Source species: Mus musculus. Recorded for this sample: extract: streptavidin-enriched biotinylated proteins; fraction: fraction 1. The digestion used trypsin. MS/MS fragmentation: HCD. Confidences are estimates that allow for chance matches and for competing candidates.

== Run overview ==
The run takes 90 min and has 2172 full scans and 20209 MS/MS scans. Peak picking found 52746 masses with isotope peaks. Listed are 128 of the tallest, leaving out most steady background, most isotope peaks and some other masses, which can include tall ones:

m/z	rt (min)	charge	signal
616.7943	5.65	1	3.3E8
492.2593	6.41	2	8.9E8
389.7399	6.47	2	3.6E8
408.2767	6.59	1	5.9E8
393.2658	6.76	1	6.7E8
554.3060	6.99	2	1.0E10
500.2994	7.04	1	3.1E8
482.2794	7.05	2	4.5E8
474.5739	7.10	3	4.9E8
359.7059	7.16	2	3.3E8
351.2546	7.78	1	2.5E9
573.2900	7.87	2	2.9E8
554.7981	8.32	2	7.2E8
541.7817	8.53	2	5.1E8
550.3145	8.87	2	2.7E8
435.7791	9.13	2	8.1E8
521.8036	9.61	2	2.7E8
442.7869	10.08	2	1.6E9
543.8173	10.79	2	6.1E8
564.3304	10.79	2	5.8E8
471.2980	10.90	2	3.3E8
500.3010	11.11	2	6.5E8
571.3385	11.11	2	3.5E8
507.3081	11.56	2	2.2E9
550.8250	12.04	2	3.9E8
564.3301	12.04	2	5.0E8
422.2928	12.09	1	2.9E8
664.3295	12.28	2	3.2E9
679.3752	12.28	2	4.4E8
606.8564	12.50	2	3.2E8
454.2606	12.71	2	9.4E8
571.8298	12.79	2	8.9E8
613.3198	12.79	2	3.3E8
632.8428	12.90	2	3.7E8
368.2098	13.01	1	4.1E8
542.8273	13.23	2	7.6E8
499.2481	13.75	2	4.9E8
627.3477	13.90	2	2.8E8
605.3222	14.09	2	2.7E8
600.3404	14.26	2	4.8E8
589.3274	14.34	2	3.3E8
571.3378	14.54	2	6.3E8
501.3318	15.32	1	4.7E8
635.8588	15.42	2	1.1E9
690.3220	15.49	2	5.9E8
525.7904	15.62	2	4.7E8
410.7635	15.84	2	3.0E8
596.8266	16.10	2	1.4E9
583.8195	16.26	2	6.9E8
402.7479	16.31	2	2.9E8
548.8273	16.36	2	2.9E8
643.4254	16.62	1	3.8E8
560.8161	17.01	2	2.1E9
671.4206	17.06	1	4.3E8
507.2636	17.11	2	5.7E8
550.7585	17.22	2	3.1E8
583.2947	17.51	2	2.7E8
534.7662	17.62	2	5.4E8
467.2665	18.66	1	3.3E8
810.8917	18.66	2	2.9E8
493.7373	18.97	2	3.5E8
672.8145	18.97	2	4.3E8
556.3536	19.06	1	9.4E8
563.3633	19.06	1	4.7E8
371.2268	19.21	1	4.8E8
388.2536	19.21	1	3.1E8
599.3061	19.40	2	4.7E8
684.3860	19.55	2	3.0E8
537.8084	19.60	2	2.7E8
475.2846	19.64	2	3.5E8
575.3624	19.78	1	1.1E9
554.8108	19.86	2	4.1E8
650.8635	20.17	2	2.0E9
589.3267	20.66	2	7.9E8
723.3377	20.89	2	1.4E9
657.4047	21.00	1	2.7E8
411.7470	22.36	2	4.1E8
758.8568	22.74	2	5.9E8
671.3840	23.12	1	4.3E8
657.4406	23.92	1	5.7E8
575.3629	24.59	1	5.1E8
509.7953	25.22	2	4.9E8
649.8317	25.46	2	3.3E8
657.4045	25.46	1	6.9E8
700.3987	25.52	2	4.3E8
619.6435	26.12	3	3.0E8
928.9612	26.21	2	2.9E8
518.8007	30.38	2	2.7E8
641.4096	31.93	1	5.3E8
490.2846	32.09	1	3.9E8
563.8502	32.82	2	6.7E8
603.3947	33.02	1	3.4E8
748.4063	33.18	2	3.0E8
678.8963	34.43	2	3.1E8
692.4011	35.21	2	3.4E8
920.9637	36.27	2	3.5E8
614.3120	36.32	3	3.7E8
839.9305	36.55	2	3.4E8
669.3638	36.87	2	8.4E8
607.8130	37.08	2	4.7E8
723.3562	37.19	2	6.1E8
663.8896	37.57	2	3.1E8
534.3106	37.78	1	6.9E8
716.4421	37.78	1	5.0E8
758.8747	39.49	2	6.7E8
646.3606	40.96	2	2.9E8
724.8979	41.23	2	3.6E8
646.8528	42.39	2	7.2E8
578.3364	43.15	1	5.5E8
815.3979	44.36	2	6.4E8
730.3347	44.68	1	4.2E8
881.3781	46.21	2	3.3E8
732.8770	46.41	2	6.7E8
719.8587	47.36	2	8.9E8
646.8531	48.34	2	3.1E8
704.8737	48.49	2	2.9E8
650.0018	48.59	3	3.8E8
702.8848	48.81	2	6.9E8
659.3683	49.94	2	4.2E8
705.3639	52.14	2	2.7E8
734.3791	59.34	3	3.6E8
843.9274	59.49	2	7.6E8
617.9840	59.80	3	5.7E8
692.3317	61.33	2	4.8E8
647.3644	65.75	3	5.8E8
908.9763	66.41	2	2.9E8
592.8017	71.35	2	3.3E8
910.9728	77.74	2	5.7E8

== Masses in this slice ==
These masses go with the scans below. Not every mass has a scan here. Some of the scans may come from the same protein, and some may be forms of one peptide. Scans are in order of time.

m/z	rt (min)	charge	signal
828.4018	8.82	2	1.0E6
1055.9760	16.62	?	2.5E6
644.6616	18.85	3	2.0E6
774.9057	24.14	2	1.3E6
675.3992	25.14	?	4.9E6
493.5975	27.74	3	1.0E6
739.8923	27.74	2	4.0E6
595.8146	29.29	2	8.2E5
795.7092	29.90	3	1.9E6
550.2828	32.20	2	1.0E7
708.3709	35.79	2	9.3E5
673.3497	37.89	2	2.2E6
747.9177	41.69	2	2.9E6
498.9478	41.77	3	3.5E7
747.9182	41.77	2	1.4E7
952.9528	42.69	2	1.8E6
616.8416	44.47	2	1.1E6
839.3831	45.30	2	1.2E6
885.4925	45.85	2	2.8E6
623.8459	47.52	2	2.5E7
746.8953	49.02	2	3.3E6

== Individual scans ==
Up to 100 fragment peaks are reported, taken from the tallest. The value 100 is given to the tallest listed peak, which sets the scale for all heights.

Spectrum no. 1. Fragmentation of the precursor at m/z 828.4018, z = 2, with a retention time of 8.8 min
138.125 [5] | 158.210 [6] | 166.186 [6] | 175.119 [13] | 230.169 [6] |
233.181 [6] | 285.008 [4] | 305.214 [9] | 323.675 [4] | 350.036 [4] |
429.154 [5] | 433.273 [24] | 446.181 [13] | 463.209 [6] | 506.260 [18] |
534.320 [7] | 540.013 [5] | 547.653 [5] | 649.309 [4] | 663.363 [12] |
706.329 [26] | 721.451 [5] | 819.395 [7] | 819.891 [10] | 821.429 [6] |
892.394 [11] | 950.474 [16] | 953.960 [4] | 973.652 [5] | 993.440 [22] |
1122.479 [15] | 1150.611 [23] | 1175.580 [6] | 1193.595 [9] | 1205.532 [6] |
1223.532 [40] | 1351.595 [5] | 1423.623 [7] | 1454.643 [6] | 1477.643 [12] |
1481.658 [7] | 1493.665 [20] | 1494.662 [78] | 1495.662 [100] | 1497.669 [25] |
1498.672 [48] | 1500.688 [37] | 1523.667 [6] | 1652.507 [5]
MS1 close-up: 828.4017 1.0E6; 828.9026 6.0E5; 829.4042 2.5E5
Candidates, best first:
- [+304.2071]-QTETGEGSVC[+57.0215]QR (near certain, 99%)
Protein: MAP kinase-activating death domain protein (Madd, Q80U28)
Fragment ions: 175.119 = y1, 305.214 = cleaved tag, 433.273 = b1, 446.181 = y3-NH3, 463.209 = y3, 534.320 = b2, 649.309 = y5, 663.363 = b3, 706.329 = y6, 819.395 = parent-H2O++, 819.891 = parent-NH3++, 821.429 = b5, 892.394 = y8, 950.474 = b6, 993.440 = y9, 1122.479 = y10, 1175.580 = b9-H2O, 1193.595 = b9, 1223.532 = y11

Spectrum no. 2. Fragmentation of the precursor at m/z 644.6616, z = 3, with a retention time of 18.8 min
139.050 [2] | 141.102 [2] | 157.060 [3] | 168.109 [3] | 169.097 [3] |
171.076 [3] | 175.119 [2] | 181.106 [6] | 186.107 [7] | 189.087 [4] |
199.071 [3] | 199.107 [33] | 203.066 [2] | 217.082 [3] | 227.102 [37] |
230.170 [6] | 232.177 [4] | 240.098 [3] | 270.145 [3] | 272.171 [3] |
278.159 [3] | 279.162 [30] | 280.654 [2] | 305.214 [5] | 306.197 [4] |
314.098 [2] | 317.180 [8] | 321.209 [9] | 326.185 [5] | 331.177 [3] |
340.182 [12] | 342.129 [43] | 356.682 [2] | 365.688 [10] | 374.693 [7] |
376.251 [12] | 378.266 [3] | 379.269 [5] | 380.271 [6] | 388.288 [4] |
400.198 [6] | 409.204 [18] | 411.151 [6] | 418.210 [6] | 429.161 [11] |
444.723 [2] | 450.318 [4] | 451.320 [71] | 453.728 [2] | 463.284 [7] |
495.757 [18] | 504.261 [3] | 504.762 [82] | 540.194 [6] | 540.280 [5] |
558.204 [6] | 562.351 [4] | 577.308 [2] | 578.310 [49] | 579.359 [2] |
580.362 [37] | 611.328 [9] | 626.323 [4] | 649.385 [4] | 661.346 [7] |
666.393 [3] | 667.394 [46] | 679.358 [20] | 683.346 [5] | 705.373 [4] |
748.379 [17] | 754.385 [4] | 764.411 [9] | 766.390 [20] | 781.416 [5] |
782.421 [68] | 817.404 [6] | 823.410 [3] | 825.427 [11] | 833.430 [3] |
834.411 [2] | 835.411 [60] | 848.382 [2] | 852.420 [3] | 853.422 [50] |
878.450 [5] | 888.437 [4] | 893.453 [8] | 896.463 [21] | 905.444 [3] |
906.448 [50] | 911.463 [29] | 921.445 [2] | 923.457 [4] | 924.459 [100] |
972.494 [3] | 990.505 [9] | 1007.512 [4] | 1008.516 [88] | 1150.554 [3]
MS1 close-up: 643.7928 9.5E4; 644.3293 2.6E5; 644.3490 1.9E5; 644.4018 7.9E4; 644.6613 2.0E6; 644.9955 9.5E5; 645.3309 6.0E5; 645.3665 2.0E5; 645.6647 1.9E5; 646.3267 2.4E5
Candidates, best first:
- [+304.2071]-ASDTSSAPEDSEK[+304.2071] (near certain, 99%)
Protein: Sodium-dependent phosphate transporter 2 (Slc20a2, Q80UP8)
Fragment ions: 141.102 = internal-AP-CO, 169.097 = internal-AP, 171.076 = internal-TS-H2O, 189.087 = internal-TS, 199.071 = internal-DT-H2O, 199.107 = internal-PE-CO, 203.066 = internal-SD, 217.082 = internal-DT, 227.102 = internal-PE, 305.214 = cleaved tag, 342.129 = internal-PED, 376.251 = b1, 429.161 = internal-PEDS, 451.320 = y1, 463.284 = b2, 495.757 = y6-H2O++, 504.762 = y6++, 540.280 = y7++, 558.204 = internal-PEDSE, 562.351 = y2-H2O, 578.310 = b3, 580.362 = y2, 649.385 = y3-H2O, 661.346 = b4-H2O, 667.394 = y3, 679.358 = b4, 748.379 = b5-H2O, 764.411 = y4-H2O, 766.390 = b5, 782.421 = y4, 825.427 = a6, 835.411 = b6-H2O, 853.422 = b6, 893.453 = y5-H2O, 896.463 = a7, 906.448 = b7-H2O, 911.463 = y5, 924.459 = b7, 990.505 = y6-H2O, 1008.516 = y6, 1150.554 = b9

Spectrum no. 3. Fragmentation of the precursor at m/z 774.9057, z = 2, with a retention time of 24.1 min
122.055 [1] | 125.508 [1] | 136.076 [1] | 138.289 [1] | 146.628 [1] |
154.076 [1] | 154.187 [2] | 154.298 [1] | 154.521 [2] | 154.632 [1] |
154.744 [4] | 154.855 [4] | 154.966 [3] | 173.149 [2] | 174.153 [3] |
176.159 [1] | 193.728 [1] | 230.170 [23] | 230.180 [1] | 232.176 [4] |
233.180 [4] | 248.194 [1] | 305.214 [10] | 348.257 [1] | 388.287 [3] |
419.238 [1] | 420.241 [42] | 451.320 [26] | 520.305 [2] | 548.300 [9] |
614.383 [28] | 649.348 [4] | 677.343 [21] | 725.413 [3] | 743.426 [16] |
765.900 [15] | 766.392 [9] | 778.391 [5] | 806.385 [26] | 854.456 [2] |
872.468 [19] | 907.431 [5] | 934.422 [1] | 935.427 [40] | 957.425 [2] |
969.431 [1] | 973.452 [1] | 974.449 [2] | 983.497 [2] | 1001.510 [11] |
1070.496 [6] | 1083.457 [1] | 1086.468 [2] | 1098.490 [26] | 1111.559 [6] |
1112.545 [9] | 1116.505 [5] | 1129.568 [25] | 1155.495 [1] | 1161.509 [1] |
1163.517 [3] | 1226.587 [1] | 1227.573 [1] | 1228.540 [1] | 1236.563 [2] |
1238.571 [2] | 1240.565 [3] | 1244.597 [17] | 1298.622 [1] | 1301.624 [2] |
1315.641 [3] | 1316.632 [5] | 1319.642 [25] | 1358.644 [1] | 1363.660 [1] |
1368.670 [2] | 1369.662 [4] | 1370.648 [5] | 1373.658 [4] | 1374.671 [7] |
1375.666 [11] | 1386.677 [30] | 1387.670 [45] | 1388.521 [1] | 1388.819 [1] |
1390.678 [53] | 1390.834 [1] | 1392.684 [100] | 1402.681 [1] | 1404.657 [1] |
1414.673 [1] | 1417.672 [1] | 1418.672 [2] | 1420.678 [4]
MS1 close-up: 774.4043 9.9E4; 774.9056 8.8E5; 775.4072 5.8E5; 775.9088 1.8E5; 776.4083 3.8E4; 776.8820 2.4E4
Candidates, best first:
- [+304.2071]-DQEEEYK[+304.2071] (near certain, 99%)
Fragment ions: 136.076 = imm. Y, 305.214 = cleaved tag, 420.241 = b1, 451.320 = y1, 520.305 = a2, 548.300 = b2, 614.383 = y2, 649.348 = a3, 677.343 = b3, 725.413 = y3-H2O, 743.426 = y3, 765.900 = parent-H2O++, 766.392 = parent-NH3++, 778.391 = a4, 806.385 = b4, 854.456 = y4-H2O, 872.468 = y4, 907.431 = a5, 935.427 = b5, 983.497 = y5-H2O, 1001.510 = y5, 1070.496 = a6, 1098.490 = b6, 1111.559 = y6-H2O, 1112.545 = y6-NH3, 1129.568 = y6

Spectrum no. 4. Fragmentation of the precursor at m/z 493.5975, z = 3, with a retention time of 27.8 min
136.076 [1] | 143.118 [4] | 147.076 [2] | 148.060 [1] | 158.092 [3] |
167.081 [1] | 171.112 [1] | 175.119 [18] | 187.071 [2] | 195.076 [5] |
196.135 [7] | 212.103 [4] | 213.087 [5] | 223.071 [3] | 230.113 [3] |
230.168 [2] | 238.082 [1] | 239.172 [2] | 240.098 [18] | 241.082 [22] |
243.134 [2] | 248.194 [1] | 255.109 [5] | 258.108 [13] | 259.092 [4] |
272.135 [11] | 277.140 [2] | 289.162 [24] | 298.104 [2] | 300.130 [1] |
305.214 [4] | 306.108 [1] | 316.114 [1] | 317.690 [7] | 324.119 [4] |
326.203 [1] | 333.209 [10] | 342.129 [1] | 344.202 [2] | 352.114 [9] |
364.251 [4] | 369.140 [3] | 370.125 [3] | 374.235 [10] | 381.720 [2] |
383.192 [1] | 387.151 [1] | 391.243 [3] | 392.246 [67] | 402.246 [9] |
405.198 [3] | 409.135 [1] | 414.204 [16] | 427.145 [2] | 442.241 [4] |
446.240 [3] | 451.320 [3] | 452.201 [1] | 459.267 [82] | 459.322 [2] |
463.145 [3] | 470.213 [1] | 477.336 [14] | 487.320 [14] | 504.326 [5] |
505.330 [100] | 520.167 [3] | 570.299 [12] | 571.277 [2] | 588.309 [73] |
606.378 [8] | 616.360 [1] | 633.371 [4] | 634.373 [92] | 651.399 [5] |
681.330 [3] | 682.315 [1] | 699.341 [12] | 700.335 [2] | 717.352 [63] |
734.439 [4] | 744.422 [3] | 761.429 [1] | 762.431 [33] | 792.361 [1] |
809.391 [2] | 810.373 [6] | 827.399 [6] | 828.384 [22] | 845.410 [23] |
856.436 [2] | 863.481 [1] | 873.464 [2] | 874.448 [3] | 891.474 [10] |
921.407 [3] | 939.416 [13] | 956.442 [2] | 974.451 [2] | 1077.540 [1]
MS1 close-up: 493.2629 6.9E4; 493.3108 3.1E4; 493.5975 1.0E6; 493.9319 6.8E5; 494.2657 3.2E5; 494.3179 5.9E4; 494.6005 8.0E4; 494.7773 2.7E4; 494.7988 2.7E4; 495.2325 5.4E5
Candidates, best first:
- [+304.2071]-SIEQEEGLNR (near certain, 99%)
Protein: Syntaxin-1B (Stx1b, P61264) (or a close relative)
Fragment ions: 143.118 = internal-GL-CO, 158.092 = y1-NH3, 171.112 = internal-GL, 175.119 = y1, 187.071 = internal-EG, 230.113 = internal-EQ-CO, 240.098 = internal-EQ-H2O, 241.082 = internal-EE-H2O, 243.134 = internal-IE, 258.108 = internal-EQ, 259.092 = internal-EE, 272.135 = y2-NH3, 289.162 = y2, 298.104 = internal-EEG-H2O, 305.214 = cleaved tag, 316.114 = internal-EEG, 364.251 = a1, 369.140 = internal-EQE-H2O, 387.151 = internal-EQE, 392.246 = b1, 402.246 = y3, 414.204 = y7-H2O++, 442.241 = y4-NH3, 459.267 = y4, 477.336 = a2, 487.320 = b2-H2O, 505.330 = b2, 570.299 = y5-H2O, 571.277 = y5-NH3, 588.309 = y5, 606.378 = a3, 616.360 = b3-H2O, 634.373 = b3, 699.341 = y6-H2O, 717.352 = y6, 734.439 = a4, 744.422 = b4-H2O, 762.431 = b4, 827.399 = y7-H2O, 828.384 = y7-NH3, 845.410 = y7, 863.481 = a5, 873.464 = b5-H2O, 874.448 = b5-NH3, 891.474 = b5, 956.442 = y8-H2O, 974.451 = y8, 1077.540 = b7

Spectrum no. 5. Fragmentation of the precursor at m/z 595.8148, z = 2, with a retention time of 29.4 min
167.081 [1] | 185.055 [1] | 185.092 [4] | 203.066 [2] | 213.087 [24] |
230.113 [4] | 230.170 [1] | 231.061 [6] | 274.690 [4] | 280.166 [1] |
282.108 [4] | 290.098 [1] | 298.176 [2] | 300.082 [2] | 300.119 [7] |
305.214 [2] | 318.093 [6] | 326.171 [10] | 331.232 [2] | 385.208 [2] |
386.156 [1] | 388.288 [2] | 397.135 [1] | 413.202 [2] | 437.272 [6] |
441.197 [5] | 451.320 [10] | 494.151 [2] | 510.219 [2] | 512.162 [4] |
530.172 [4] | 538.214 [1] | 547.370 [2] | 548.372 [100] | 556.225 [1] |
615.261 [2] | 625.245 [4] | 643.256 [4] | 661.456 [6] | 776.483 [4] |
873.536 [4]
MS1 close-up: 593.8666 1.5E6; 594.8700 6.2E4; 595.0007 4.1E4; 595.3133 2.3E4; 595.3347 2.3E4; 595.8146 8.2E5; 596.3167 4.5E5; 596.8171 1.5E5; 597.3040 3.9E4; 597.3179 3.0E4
Candidates, best first:
- DDSPDLPK[+304.2071] (near certain, 99%)
Protein: Albumin (ALB, P02769, Bos taurus), a common contaminant
Fragment ions: 167.081 = internal-SP-H2O, 185.092 = internal-SP, 203.066 = a2, 213.087 = internal-PD, 231.061 = b2, 282.108 = internal-DSP-H2O, 290.098 = a3, 300.082 = b3-H2O, 300.119 = internal-DSP, 305.214 = cleaved tag, 318.093 = b3, 326.171 = internal-PDL, 397.135 = b4-H2O, 413.202 = internal-SPDL, 437.272 = y5++, 451.320 = y1, 512.162 = b5-H2O, 530.172 = b5, 548.372 = y2, 615.261 = a6, 625.245 = b6-H2O, 643.256 = b6, 661.456 = y3, 776.483 = y4, 873.536 = y5

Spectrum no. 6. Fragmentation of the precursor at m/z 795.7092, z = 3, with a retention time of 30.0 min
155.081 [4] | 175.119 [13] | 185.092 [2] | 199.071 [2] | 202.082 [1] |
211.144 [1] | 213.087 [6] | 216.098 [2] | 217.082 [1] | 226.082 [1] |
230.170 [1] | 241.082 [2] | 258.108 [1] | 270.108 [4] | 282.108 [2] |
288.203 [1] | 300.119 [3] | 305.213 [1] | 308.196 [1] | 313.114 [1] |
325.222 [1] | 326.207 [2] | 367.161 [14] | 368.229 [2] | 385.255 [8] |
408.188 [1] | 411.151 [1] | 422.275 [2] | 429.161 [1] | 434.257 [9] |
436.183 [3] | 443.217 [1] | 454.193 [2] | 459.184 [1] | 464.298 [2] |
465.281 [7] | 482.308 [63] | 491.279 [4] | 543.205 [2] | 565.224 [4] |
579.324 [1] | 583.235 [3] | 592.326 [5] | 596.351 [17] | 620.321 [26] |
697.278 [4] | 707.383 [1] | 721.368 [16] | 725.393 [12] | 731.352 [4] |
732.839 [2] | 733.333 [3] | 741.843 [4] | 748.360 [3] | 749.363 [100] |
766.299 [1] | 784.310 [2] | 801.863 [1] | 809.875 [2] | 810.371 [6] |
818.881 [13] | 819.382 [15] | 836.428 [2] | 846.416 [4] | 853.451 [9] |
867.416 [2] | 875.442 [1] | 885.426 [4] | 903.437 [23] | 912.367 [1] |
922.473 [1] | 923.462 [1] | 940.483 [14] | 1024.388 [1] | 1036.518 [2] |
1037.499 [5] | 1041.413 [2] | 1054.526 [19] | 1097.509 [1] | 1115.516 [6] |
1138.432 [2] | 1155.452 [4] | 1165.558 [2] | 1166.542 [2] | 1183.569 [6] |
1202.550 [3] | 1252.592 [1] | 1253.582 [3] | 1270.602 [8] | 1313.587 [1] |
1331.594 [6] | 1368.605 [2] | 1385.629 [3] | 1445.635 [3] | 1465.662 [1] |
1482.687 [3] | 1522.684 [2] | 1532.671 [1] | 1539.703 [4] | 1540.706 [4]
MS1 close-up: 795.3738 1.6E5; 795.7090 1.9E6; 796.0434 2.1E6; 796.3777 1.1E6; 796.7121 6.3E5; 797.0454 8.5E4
Candidates, best first:
- [+304.2071]-EGEEPGPDSENSQENPPLR (near certain, 99%)
Protein: MAP kinase-activating death domain protein (Madd, Q80U28)
Fragment ions: 155.081 = internal-PG, 175.119 = y1, 185.092 = internal-PD-CO, 199.071 = internal-SE-H2O, 202.082 = internal-NS, 211.144 = internal-PL, 213.087 = internal-PD, 216.098 = internal-SQ, 217.082 = internal-SE, 258.108 = internal-QE, 270.108 = internal-GPD, 282.108 = internal-PDS-H2O, 288.203 = y2, 300.119 = internal-PDS, 305.213 = cleaved tag, 308.196 = internal-PPL, 367.161 = internal-PGPD, 368.229 = y3-NH3, 385.255 = y3, 429.161 = internal-PDSE, 434.257 = b1, 454.193 = internal-PGPDS, 459.184 = internal-ENSQ, 464.298 = y4-H2O, 465.281 = y4-NH3, 482.308 = y4, 491.279 = b2, 543.205 = internal-PDSEN, 579.324 = y5-NH3, 583.235 = internal-PGPDSE, 592.326 = a3, 596.351 = y5, 620.321 = b3, 707.383 = y6-H2O, 721.368 = a4, 725.393 = y6, 731.352 = b4-H2O, 732.839 = y13-H2O++, 733.333 = y13-NH3++, 741.843 = y13++, 749.363 = b4, 809.875 = y15-H2O++, 810.371 = y15-NH3++, 818.881 = y15++, 819.382 = y15++ M+1, 836.428 = y7-NH3, 846.416 = b5, 853.451 = y7, 875.442 = a6, 885.426 = b6-H2O, 903.437 = b6, 922.473 = y8-H2O, 923.462 = y8-NH3, 940.483 = y8, 1036.518 = y9-H2O, 1037.499 = y9-NH3, 1054.526 = y9, 1097.509 = b8-H2O, 1115.516 = b8, 1165.558 = y10-H2O, 1166.542 = y10-NH3, 1183.569 = y10, 1202.550 = b9, 1252.592 = y11-H2O, 1253.582 = y11-NH3, 1270.602 = y11, 1313.587 = b10-H2O, 1331.594 = b10, 1368.605 = y12-NH3, 1385.629 = y12, 1445.635 = b11, 1465.662 = y13-NH3, 1482.687 = y13, 1522.684 = y14-NH3, 1532.671 = b12, 1539.703 = y14, 1540.706 = y14 M+1

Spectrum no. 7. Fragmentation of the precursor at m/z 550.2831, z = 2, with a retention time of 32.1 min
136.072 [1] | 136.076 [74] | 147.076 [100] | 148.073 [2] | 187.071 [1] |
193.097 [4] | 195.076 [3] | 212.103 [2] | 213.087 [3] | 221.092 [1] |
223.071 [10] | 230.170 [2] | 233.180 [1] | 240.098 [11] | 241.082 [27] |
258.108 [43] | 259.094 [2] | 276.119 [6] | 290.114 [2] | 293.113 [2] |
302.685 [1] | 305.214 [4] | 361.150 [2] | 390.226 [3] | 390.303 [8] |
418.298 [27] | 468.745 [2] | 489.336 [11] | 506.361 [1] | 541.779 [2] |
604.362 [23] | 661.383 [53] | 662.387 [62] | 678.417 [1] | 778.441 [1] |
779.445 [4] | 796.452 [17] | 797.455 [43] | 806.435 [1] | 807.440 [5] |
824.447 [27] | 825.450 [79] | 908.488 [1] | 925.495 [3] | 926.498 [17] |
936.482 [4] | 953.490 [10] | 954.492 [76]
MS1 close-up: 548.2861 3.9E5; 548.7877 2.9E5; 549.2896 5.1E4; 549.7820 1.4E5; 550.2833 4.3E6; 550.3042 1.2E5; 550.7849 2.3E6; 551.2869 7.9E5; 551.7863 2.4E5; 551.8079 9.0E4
Candidates, best first:
- [+304.2071]-IADGYEQ (near certain, 99%)
Protein: T-complex protein 1 subunit epsilon (Cct5, P80316)
Fragment ions: 136.076 = imm. Y, 147.076 = y1, 187.071 = internal-AD, 193.097 = internal-GY-CO, 221.092 = internal-GY, 258.108 = y2-H2O, 259.094 = y2-NH3, 276.119 = y2, 293.113 = internal-YE, 305.214 = cleaved tag, 390.303 = a1, 418.298 = b1, 489.336 = b2, 604.362 = b3, 661.383 = b4, 796.452 = a5, 806.435 = b5-H2O, 824.447 = b5, 925.495 = a6, 953.490 = b6

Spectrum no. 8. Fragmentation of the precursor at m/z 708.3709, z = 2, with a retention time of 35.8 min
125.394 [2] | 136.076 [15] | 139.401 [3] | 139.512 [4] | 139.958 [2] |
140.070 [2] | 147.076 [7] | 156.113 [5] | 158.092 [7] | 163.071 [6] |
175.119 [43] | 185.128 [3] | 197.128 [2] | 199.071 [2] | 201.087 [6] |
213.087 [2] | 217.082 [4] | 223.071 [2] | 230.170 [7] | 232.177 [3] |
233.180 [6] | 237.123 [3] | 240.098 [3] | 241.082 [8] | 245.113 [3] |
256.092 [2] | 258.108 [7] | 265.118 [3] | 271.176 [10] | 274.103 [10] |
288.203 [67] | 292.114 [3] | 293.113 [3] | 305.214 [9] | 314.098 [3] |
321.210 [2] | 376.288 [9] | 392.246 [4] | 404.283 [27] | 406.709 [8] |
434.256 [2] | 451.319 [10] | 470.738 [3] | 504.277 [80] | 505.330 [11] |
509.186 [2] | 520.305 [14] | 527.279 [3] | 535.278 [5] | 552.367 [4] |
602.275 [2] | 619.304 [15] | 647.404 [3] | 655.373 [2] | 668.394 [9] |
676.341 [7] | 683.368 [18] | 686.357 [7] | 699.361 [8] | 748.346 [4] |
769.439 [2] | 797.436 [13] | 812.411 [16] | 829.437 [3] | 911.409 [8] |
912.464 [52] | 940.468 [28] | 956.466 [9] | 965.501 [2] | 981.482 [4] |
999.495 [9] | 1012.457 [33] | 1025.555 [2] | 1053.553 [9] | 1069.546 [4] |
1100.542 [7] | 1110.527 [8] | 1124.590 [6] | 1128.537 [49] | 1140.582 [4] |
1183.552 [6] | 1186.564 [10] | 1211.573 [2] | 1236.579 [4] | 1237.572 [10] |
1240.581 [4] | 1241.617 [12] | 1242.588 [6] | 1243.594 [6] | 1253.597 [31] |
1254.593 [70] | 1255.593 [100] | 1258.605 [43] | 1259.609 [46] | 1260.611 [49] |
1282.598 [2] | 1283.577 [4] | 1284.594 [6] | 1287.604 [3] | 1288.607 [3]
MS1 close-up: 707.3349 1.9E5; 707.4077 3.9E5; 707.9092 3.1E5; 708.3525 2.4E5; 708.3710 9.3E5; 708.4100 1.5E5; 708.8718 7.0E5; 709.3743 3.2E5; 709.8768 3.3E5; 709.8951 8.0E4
Candidates, best first:
- [+304.2071]-VTYEDSEIR (near certain, 99%)
Protein: G-protein coupled receptor 22 (Gpr22, Q8BZL4)
Fragment ions: 136.076 = imm. Y, 158.092 = y1-NH3, 175.119 = y1, 199.071 = internal-SE-H2O, 217.082 = internal-SE, 237.123 = internal-TY-CO, 265.118 = internal-TY, 271.176 = y2-NH3, 288.203 = y2, 293.113 = internal-YE, 305.214 = cleaved tag, 376.288 = a1, 404.283 = b1, 504.277 = y4, 505.330 = b2, 509.186 = internal-TYED, 602.275 = y5-NH3, 619.304 = y5, 668.394 = b3, 699.361 = parent-H2O++, 748.346 = y6, 769.439 = a4, 797.436 = b4, 911.409 = y7, 912.464 = b5, 981.482 = b6-H2O, 999.495 = b6, 1012.457 = y8, 1100.542 = a7, 1110.527 = b7-H2O, 1128.537 = b7, 1241.617 = b8

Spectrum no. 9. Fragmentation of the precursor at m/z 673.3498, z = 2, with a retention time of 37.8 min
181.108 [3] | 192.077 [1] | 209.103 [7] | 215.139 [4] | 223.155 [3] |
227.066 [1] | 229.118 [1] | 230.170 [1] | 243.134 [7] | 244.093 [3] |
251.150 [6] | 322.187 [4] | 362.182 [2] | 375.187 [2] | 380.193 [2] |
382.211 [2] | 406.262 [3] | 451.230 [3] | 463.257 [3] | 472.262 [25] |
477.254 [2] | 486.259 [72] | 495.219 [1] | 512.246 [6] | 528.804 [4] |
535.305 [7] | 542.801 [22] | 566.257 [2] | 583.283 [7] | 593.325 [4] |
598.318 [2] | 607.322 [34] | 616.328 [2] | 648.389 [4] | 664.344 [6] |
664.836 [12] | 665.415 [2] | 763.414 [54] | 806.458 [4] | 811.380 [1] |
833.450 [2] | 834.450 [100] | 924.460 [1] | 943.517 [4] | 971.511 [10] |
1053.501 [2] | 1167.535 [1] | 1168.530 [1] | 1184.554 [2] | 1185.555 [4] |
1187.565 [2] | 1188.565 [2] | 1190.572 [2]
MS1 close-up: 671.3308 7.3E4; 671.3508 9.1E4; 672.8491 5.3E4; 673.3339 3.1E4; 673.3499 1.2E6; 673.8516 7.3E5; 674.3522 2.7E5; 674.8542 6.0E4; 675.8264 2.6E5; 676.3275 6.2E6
Candidates, best first:
- [+304.2071]-TELDAHLEN (near certain, 99%)
Protein: Endophilin-B1 (Sh3glb1, Q9JK48)
Fragment ions: 181.108 = internal-AH-CO, 209.103 = internal-AH, 215.139 = internal-EL-CO, 223.155 = internal-HL-CO, 229.118 = internal-LD, 243.134 = internal-EL, 244.093 = y2-H2O, 251.150 = internal-HL, 322.187 = internal-AHL, 362.182 = internal-HLE-H2O, 375.187 = y3, 380.193 = internal-HLE, 406.262 = b1, 451.230 = internal-AHLE, 477.254 = b6-H2O++, 486.259 = b6++, 495.219 = y4-NH3, 512.246 = y4, 535.305 = b2, 542.801 = b7++, 566.257 = y5-NH3, 583.283 = y5, 598.318 = b8-H2O++, 607.322 = b8++, 648.389 = b3, 664.344 = parent-H2O++, 664.836 = parent-NH3++, 763.414 = b4, 806.458 = a5, 834.450 = b5, 943.517 = a6, 971.511 = b6

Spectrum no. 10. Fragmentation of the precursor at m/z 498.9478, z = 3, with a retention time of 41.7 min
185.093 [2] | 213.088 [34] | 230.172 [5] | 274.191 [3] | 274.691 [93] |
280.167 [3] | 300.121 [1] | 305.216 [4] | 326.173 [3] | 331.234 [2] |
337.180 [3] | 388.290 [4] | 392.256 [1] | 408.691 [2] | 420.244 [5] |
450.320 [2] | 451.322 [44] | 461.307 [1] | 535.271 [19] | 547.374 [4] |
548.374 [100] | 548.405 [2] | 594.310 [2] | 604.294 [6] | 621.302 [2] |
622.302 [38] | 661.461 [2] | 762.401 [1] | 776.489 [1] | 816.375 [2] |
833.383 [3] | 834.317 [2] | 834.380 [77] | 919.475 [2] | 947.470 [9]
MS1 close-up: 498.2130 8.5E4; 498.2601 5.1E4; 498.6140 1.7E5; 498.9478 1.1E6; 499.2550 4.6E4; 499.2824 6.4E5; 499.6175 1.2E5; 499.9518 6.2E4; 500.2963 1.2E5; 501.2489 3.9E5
Against scan 5, this peptide measures about 304.21 Da heavier. Recurring here: that scan's y1, y2, y3 and y4. Moved by the same mass: scan 5's b2 to 535.271, b3 to 622.302, b5 to 834.380, b6 to 947.470.
Candidates, best first:
- [+304.2071]-DDSPDLPK[+304.2071] (near certain, 99%)
Protein: Albumin (ALB, P02769, Bos taurus), a common contaminant
Fragment ions: 185.093 = internal-SP, 213.088 = internal-PD, 274.691 = y2++, 300.121 = internal-DSP, 305.216 = cleaved tag, 326.173 = internal-PDL, 331.234 = y3++, 420.244 = b1, 451.322 = y1, 535.271 = b2, 548.374 = y2, 594.310 = a3, 604.294 = b3-H2O, 622.302 = b3, 661.461 = y3, 776.489 = y4, 816.375 = b5-H2O, 834.380 = b5, 919.475 = a6, 947.470 = b6

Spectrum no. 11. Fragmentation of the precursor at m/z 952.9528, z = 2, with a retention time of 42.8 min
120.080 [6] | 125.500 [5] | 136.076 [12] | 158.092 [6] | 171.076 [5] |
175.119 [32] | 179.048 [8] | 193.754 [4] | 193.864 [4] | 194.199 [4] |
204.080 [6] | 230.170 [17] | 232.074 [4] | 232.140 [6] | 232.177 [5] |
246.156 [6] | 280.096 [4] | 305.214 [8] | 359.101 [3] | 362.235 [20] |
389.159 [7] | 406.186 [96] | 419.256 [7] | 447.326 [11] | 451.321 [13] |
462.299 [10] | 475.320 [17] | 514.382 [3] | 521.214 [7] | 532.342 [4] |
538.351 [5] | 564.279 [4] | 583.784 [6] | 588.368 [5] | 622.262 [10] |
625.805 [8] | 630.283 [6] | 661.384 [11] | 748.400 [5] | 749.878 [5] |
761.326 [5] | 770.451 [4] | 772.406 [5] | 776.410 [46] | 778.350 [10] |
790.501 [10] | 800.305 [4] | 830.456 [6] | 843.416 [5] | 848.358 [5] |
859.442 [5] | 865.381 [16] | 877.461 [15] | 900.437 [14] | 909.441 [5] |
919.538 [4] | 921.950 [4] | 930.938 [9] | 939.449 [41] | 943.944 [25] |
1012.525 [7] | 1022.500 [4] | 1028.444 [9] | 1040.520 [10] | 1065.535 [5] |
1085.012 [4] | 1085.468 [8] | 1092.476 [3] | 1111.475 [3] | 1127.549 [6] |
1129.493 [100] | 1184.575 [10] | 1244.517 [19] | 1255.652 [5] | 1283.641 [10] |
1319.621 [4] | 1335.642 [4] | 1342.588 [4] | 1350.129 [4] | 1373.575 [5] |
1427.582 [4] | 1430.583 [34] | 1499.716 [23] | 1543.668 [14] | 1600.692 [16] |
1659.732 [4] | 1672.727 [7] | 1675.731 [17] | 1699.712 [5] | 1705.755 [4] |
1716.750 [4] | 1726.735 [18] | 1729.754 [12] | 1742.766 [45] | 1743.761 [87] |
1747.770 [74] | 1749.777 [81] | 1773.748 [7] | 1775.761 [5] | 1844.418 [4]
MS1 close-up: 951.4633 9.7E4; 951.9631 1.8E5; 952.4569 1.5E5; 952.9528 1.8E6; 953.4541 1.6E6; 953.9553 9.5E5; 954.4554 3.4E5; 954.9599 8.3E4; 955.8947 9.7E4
Candidates, best first:
- [+304.2071]-GLGEDTYSGVTDC[+57.0215]AR (near certain, 99%)
Protein: Mitochondrial glutamate carrier 2 (Slc25a18, Q9DB41)
Fragment ions: 136.076 = imm. Y, 158.092 = y1-NH3, 175.119 = y1, 204.080 = internal-C[+57.0215]A-CO, 232.074 = internal-C[+57.0215]A, 246.156 = y2, 305.214 = cleaved tag, 362.235 = b1, 389.159 = y3-NH3, 406.186 = y3, 447.326 = a2, 475.320 = b2, 521.214 = y4, 532.342 = b3, 622.262 = y5, 661.384 = b4, 761.326 = y7-NH3, 776.410 = b5, 778.350 = y7, 848.358 = y8-NH3, 859.442 = b6-H2O, 865.381 = y8, 877.461 = b6, 943.944 = parent-H2O++, 1012.525 = a7, 1028.444 = y9, 1040.520 = b7, 1111.475 = y10-H2O, 1127.549 = b8, 1129.493 = y10, 1184.575 = b9, 1244.517 = y11, 1255.652 = a10, 1283.641 = b10, 1373.575 = y12, 1430.583 = y13, 1499.716 = b12, 1543.668 = y14

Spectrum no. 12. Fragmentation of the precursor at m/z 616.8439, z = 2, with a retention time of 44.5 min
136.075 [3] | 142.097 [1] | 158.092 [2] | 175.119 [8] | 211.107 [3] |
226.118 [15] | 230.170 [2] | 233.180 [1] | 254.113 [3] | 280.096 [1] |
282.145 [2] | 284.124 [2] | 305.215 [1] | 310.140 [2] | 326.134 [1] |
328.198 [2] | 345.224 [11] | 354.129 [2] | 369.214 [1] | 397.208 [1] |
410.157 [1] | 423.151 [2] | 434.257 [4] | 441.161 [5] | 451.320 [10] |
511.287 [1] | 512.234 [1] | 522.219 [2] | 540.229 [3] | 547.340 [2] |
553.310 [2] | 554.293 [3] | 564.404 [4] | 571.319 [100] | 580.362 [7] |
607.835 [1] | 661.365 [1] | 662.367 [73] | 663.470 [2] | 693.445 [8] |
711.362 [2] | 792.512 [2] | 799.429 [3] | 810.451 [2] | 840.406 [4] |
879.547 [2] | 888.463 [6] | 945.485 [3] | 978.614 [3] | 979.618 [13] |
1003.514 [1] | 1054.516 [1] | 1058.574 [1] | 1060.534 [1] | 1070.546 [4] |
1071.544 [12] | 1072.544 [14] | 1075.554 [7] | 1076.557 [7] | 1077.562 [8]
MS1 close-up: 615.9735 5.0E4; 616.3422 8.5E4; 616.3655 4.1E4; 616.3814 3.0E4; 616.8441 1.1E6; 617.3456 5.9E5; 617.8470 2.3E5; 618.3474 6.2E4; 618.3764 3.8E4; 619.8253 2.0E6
Candidates, best first:
- [+304.2071]-ELDPEGLR (near certain, 98%)
Protein: Protein OS-9 (Os9, Q8K2C7)
Fragment ions: 158.092 = y1-NH3, 175.119 = y1, 284.124 = internal-PEG, 305.215 = cleaved tag, 328.198 = y3-NH3, 345.224 = y3, 397.208 = internal-PEGL, 434.257 = b1, 547.340 = b2, 553.310 = y5-H2O, 554.293 = y5-NH3, 571.319 = y5, 607.835 = parent-H2O++, 662.367 = b3, 799.429 = y7, 888.463 = b5, 945.485 = b6, 1058.574 = b7

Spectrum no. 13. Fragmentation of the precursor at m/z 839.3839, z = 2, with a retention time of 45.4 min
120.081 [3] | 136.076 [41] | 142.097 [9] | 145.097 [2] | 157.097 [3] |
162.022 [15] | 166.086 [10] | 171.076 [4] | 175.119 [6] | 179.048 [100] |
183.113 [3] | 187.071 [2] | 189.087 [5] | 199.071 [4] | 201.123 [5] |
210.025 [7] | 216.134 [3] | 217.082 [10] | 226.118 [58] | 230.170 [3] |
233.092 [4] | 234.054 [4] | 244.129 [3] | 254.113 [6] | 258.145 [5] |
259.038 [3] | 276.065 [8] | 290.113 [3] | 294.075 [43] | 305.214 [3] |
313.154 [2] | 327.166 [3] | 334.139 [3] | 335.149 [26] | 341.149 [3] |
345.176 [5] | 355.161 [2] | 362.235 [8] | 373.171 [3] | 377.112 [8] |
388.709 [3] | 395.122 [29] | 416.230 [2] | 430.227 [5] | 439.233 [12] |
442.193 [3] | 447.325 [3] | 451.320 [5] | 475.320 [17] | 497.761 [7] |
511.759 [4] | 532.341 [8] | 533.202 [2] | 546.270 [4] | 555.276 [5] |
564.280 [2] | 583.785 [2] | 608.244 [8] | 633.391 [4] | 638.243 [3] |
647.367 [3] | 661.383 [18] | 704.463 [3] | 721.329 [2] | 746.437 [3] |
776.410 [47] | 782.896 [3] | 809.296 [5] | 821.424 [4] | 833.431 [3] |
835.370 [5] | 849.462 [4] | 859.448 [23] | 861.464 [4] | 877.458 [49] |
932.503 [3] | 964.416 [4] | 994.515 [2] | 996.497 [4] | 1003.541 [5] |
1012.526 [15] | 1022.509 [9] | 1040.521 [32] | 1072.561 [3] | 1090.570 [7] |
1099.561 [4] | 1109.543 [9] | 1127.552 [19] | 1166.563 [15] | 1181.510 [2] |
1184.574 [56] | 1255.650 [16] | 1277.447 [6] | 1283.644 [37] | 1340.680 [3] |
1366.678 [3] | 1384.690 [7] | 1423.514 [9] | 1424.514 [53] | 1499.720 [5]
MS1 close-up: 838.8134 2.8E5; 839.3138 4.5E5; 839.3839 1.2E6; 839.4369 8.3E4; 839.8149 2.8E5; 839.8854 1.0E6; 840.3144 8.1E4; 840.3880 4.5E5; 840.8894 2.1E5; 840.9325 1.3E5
Against scan 11, this peptide measures about 227.14 Da lighter. Shared peaks include scan 11's b4, b5, b6, b7, b8, b9, b10 and b12. Moved by the same mass: that scan's y3 to 179.048 (y1 here), y4 to 294.075 (y2 here), y5 to 395.122 (y3 here), y8 to 638.243 (y6 here).
Candidates, best first:
- [+304.2071]-GLGEDTYSGVTDC[+57.0215] (near certain, 99%)
Protein: Mitochondrial glutamate carrier 2 (Slc25a18, Q9DB41)
Fragment ions: 136.076 = imm. Y, 157.097 = internal-GV, 179.048 = y1, 183.113 = internal-VT-H2O, 187.071 = internal-GE, 189.087 = internal-DT-CO, 199.071 = internal-DT-H2O, 201.123 = internal-VT, 217.082 = internal-DT, 226.118 = internal-SGV-H2O, 244.129 = internal-SGV, 258.145 = internal-GVT, 276.065 = y2-H2O, 294.075 = y2, 305.214 = cleaved tag, 345.176 = internal-SGVT, 362.235 = b1, 373.171 = internal-GVTD, 377.112 = y3-H2O, 395.122 = y3, 447.325 = a2, 475.320 = b2, 532.341 = b3, 533.202 = y5-H2O, 633.391 = a4, 638.243 = y6, 661.383 = b4, 776.410 = b5, 849.462 = a6, 859.448 = b6-H2O, 877.458 = b6, 1012.526 = a7, 1022.509 = b7-H2O, 1040.521 = b7, 1099.561 = a8, 1109.543 = b8-H2O, 1127.552 = b8, 1166.563 = b9-H2O, 1184.574 = b9, 1255.650 = a10, 1283.644 = b10, 1366.678 = b11-H2O, 1384.690 = b11, 1499.720 = b12

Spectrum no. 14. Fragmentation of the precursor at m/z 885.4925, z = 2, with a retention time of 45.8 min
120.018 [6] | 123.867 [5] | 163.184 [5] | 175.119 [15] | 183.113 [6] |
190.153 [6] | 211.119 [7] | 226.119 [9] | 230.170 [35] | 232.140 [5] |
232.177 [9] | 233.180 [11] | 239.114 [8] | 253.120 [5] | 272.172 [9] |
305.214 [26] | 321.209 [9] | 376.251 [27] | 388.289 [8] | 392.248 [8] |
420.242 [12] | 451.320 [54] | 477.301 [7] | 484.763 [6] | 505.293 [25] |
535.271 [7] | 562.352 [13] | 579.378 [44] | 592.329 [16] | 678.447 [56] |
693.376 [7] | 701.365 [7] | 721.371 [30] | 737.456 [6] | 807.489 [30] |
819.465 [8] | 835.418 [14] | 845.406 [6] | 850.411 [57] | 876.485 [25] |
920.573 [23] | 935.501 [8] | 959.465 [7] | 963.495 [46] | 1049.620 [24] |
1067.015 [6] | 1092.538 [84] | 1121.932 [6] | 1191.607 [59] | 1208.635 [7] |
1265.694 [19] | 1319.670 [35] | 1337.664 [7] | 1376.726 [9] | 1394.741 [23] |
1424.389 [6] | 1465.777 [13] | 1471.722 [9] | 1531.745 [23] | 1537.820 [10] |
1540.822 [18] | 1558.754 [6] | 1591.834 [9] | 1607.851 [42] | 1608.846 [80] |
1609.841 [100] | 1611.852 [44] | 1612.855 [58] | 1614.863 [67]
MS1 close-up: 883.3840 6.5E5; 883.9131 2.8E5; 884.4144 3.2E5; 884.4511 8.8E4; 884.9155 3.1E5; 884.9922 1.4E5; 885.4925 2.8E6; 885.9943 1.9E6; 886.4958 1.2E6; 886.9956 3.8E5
Candidates, best first:
- [+304.2071]-AESEELEVQK[+304.2071] (near certain, 99%)
Protein: SRC kinase signaling inhibitor 1 (Srcin1, Q9QWI6)
Fragment ions: 305.214 = cleaved tag, 376.251 = b1, 451.320 = y1, 477.301 = a2, 505.293 = b2, 562.352 = y2-NH3, 579.378 = y2, 592.329 = b3, 678.447 = y3, 693.376 = a4, 721.371 = b4, 807.489 = y4, 850.411 = b5, 876.485 = parent-H2O++, 920.573 = y5, 935.501 = a6, 963.495 = b6, 1049.620 = y6, 1092.538 = b7, 1191.607 = b8, 1265.694 = y8, 1319.670 = b9, 1376.726 = y9-H2O, 1394.741 = y9

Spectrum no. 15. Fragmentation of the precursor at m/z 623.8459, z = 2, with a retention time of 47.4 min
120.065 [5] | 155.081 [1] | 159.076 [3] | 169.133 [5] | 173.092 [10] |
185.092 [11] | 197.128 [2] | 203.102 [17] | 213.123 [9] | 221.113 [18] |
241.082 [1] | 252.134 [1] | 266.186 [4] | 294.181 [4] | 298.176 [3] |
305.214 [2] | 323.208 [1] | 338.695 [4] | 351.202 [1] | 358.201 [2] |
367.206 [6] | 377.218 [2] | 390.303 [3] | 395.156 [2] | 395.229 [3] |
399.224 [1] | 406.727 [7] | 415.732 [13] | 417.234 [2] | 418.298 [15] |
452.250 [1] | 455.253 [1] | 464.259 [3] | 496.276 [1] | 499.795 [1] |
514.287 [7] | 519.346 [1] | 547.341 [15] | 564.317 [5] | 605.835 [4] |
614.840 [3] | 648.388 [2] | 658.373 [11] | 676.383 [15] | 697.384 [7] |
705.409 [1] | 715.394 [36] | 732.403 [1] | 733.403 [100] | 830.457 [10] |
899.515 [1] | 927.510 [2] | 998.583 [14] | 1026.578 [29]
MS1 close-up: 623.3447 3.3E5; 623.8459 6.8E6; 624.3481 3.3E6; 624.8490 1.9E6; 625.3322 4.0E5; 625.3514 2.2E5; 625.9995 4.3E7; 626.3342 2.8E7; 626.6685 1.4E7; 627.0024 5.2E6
Candidates, best first:
- [+304.2071]-LEEGPPVTT (near certain, 99%)
Protein: Pyruvate dehydrogenase E1 component subunit alpha, somatic form, mitochondrial (Pdha1, P35486)
Fragment ions: 120.065 = y1, 155.081 = internal-GP, 169.133 = internal-PV-CO, 197.128 = internal-PV, 203.102 = y2-H2O, 221.113 = y2, 252.134 = internal-GPP, 294.181 = internal-PPV, 298.176 = internal-PVT, 305.214 = cleaved tag, 351.202 = internal-GPPV, 390.303 = a1, 395.229 = internal-PPVT, 399.224 = y4-H2O, 417.234 = y4, 418.298 = b1, 496.276 = y5-H2O, 514.287 = y5, 519.346 = a2, 547.341 = b2, 614.840 = parent-H2O++, 648.388 = a3, 658.373 = b3-H2O, 676.383 = b3, 705.409 = a4, 715.394 = b4-H2O, 733.403 = b4, 830.457 = b5, 899.515 = a6, 927.510 = b6, 998.583 = a7, 1026.578 = b7

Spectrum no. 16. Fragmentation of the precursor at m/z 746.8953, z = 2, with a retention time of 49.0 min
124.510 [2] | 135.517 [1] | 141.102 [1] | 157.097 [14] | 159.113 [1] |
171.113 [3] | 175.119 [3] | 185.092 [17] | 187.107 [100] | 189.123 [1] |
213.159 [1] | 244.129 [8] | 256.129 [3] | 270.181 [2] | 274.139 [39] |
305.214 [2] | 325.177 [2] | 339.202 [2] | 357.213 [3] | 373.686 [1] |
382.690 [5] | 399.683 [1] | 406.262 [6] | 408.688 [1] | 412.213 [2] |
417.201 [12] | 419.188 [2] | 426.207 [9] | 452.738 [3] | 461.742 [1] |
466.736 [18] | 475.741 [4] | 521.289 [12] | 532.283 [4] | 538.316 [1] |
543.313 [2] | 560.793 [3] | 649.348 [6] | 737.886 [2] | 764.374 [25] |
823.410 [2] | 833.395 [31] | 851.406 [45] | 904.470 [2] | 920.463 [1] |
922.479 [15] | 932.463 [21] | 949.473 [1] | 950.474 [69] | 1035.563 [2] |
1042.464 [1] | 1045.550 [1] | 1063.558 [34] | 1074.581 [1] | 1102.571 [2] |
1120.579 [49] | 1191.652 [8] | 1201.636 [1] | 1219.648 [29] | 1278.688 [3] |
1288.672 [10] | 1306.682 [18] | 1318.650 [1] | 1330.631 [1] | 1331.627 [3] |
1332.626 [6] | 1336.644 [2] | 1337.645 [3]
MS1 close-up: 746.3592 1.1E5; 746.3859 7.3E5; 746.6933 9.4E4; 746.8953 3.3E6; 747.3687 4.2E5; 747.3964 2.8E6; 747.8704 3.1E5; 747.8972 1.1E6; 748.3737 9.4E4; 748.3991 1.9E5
Candidates, best first:
- [+304.2071]-TDQDSVIGVSPA (near certain, 99%)
Protein: MAP kinase-activating death domain protein (Madd, Q80U28)
Fragment ions: 157.097 = internal-GV, 171.113 = internal-IG, 185.092 = internal-SP, 187.107 = y2, 213.159 = internal-VI, 244.129 = internal-GVS, 256.129 = y3-H2O, 270.181 = internal-VIG, 274.139 = y3, 305.214 = cleaved tag, 357.213 = internal-SVIG, 406.262 = b1, 521.289 = b2, 543.313 = y6, 649.348 = b3, 737.886 = parent-H2O++, 764.374 = b4, 823.410 = a5, 833.395 = b5-H2O, 851.406 = b5, 922.479 = a6, 932.463 = b6-H2O, 950.474 = b6, 1035.563 = a7, 1045.550 = b7-H2O, 1063.558 = b7, 1102.571 = b8-H2O, 1120.579 = b8, 1191.652 = a9, 1201.636 = b9-H2O, 1219.648 = b9, 1278.688 = a10, 1288.672 = b10-H2O, 1306.682 = b10

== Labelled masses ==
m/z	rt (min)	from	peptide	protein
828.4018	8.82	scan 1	[+304.2071]-QTETGEGSVC[+57.0215]QR	Madd
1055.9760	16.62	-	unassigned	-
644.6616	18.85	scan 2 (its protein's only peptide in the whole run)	[+304.2071]-ASDTSSAPEDSEK[+304.2071]	Slc20a2 (rests on one peptide)
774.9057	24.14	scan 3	[+304.2071]-DQEEEYK[+304.2071]	-
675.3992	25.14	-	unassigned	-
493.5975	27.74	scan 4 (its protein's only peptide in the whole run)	[+304.2071]-SIEQEEGLNR	Stx1b (or a close relative) (rests on one peptide)
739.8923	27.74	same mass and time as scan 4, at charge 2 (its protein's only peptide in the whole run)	[+304.2071]-SIEQEEGLNR	Stx1b (or a close relative) (rests on one peptide)
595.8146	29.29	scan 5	DDSPDLPK[+304.2071]	ALB of Bos taurus, a contaminant
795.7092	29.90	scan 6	[+304.2071]-EGEEPGPDSENSQENPPLR	Madd
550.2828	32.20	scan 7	[+304.2071]-IADGYEQ	Cct5
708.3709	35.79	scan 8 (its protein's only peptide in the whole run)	[+304.2071]-VTYEDSEIR	Gpr22 (rests on one peptide)
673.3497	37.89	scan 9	[+304.2071]-TELDAHLEN	Sh3glb1
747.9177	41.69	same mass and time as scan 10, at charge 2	[+304.2071]-DDSPDLPK[+304.2071]	ALB of Bos taurus, a contaminant
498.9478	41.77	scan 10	[+304.2071]-DDSPDLPK[+304.2071]	ALB of Bos taurus, a contaminant
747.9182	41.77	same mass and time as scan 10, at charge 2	[+304.2071]-DDSPDLPK[+304.2071]	ALB of Bos taurus, a contaminant
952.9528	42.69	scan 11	[+304.2071]-GLGEDTYSGVTDC[+57.0215]AR	Slc25a18
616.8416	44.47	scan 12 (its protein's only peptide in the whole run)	[+304.2071]-ELDPEGLR	Os9 (rests on one peptide)
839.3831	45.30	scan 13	[+304.2071]-GLGEDTYSGVTDC[+57.0215]	Slc25a18
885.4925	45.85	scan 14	[+304.2071]-AESEELEVQK[+304.2071]	Srcin1
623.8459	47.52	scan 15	[+304.2071]-LEEGPPVTT	Pdha1
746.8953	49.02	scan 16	[+304.2071]-TDQDSVIGVSPA	Madd

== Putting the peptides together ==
- Scans 1, 6 and 16: 3 peptides of MAP kinase-activating death domain protein (Madd, Q80U28). These scans cover residues 680-698, 754-765 and 1173-1184 of its 1577 residues.
- Scans 11 and 13: 2 peptides of Mitochondrial glutamate carrier 2 (Slc25a18, Q9DB41). These scans cover residues 260-274 of its 320 residues.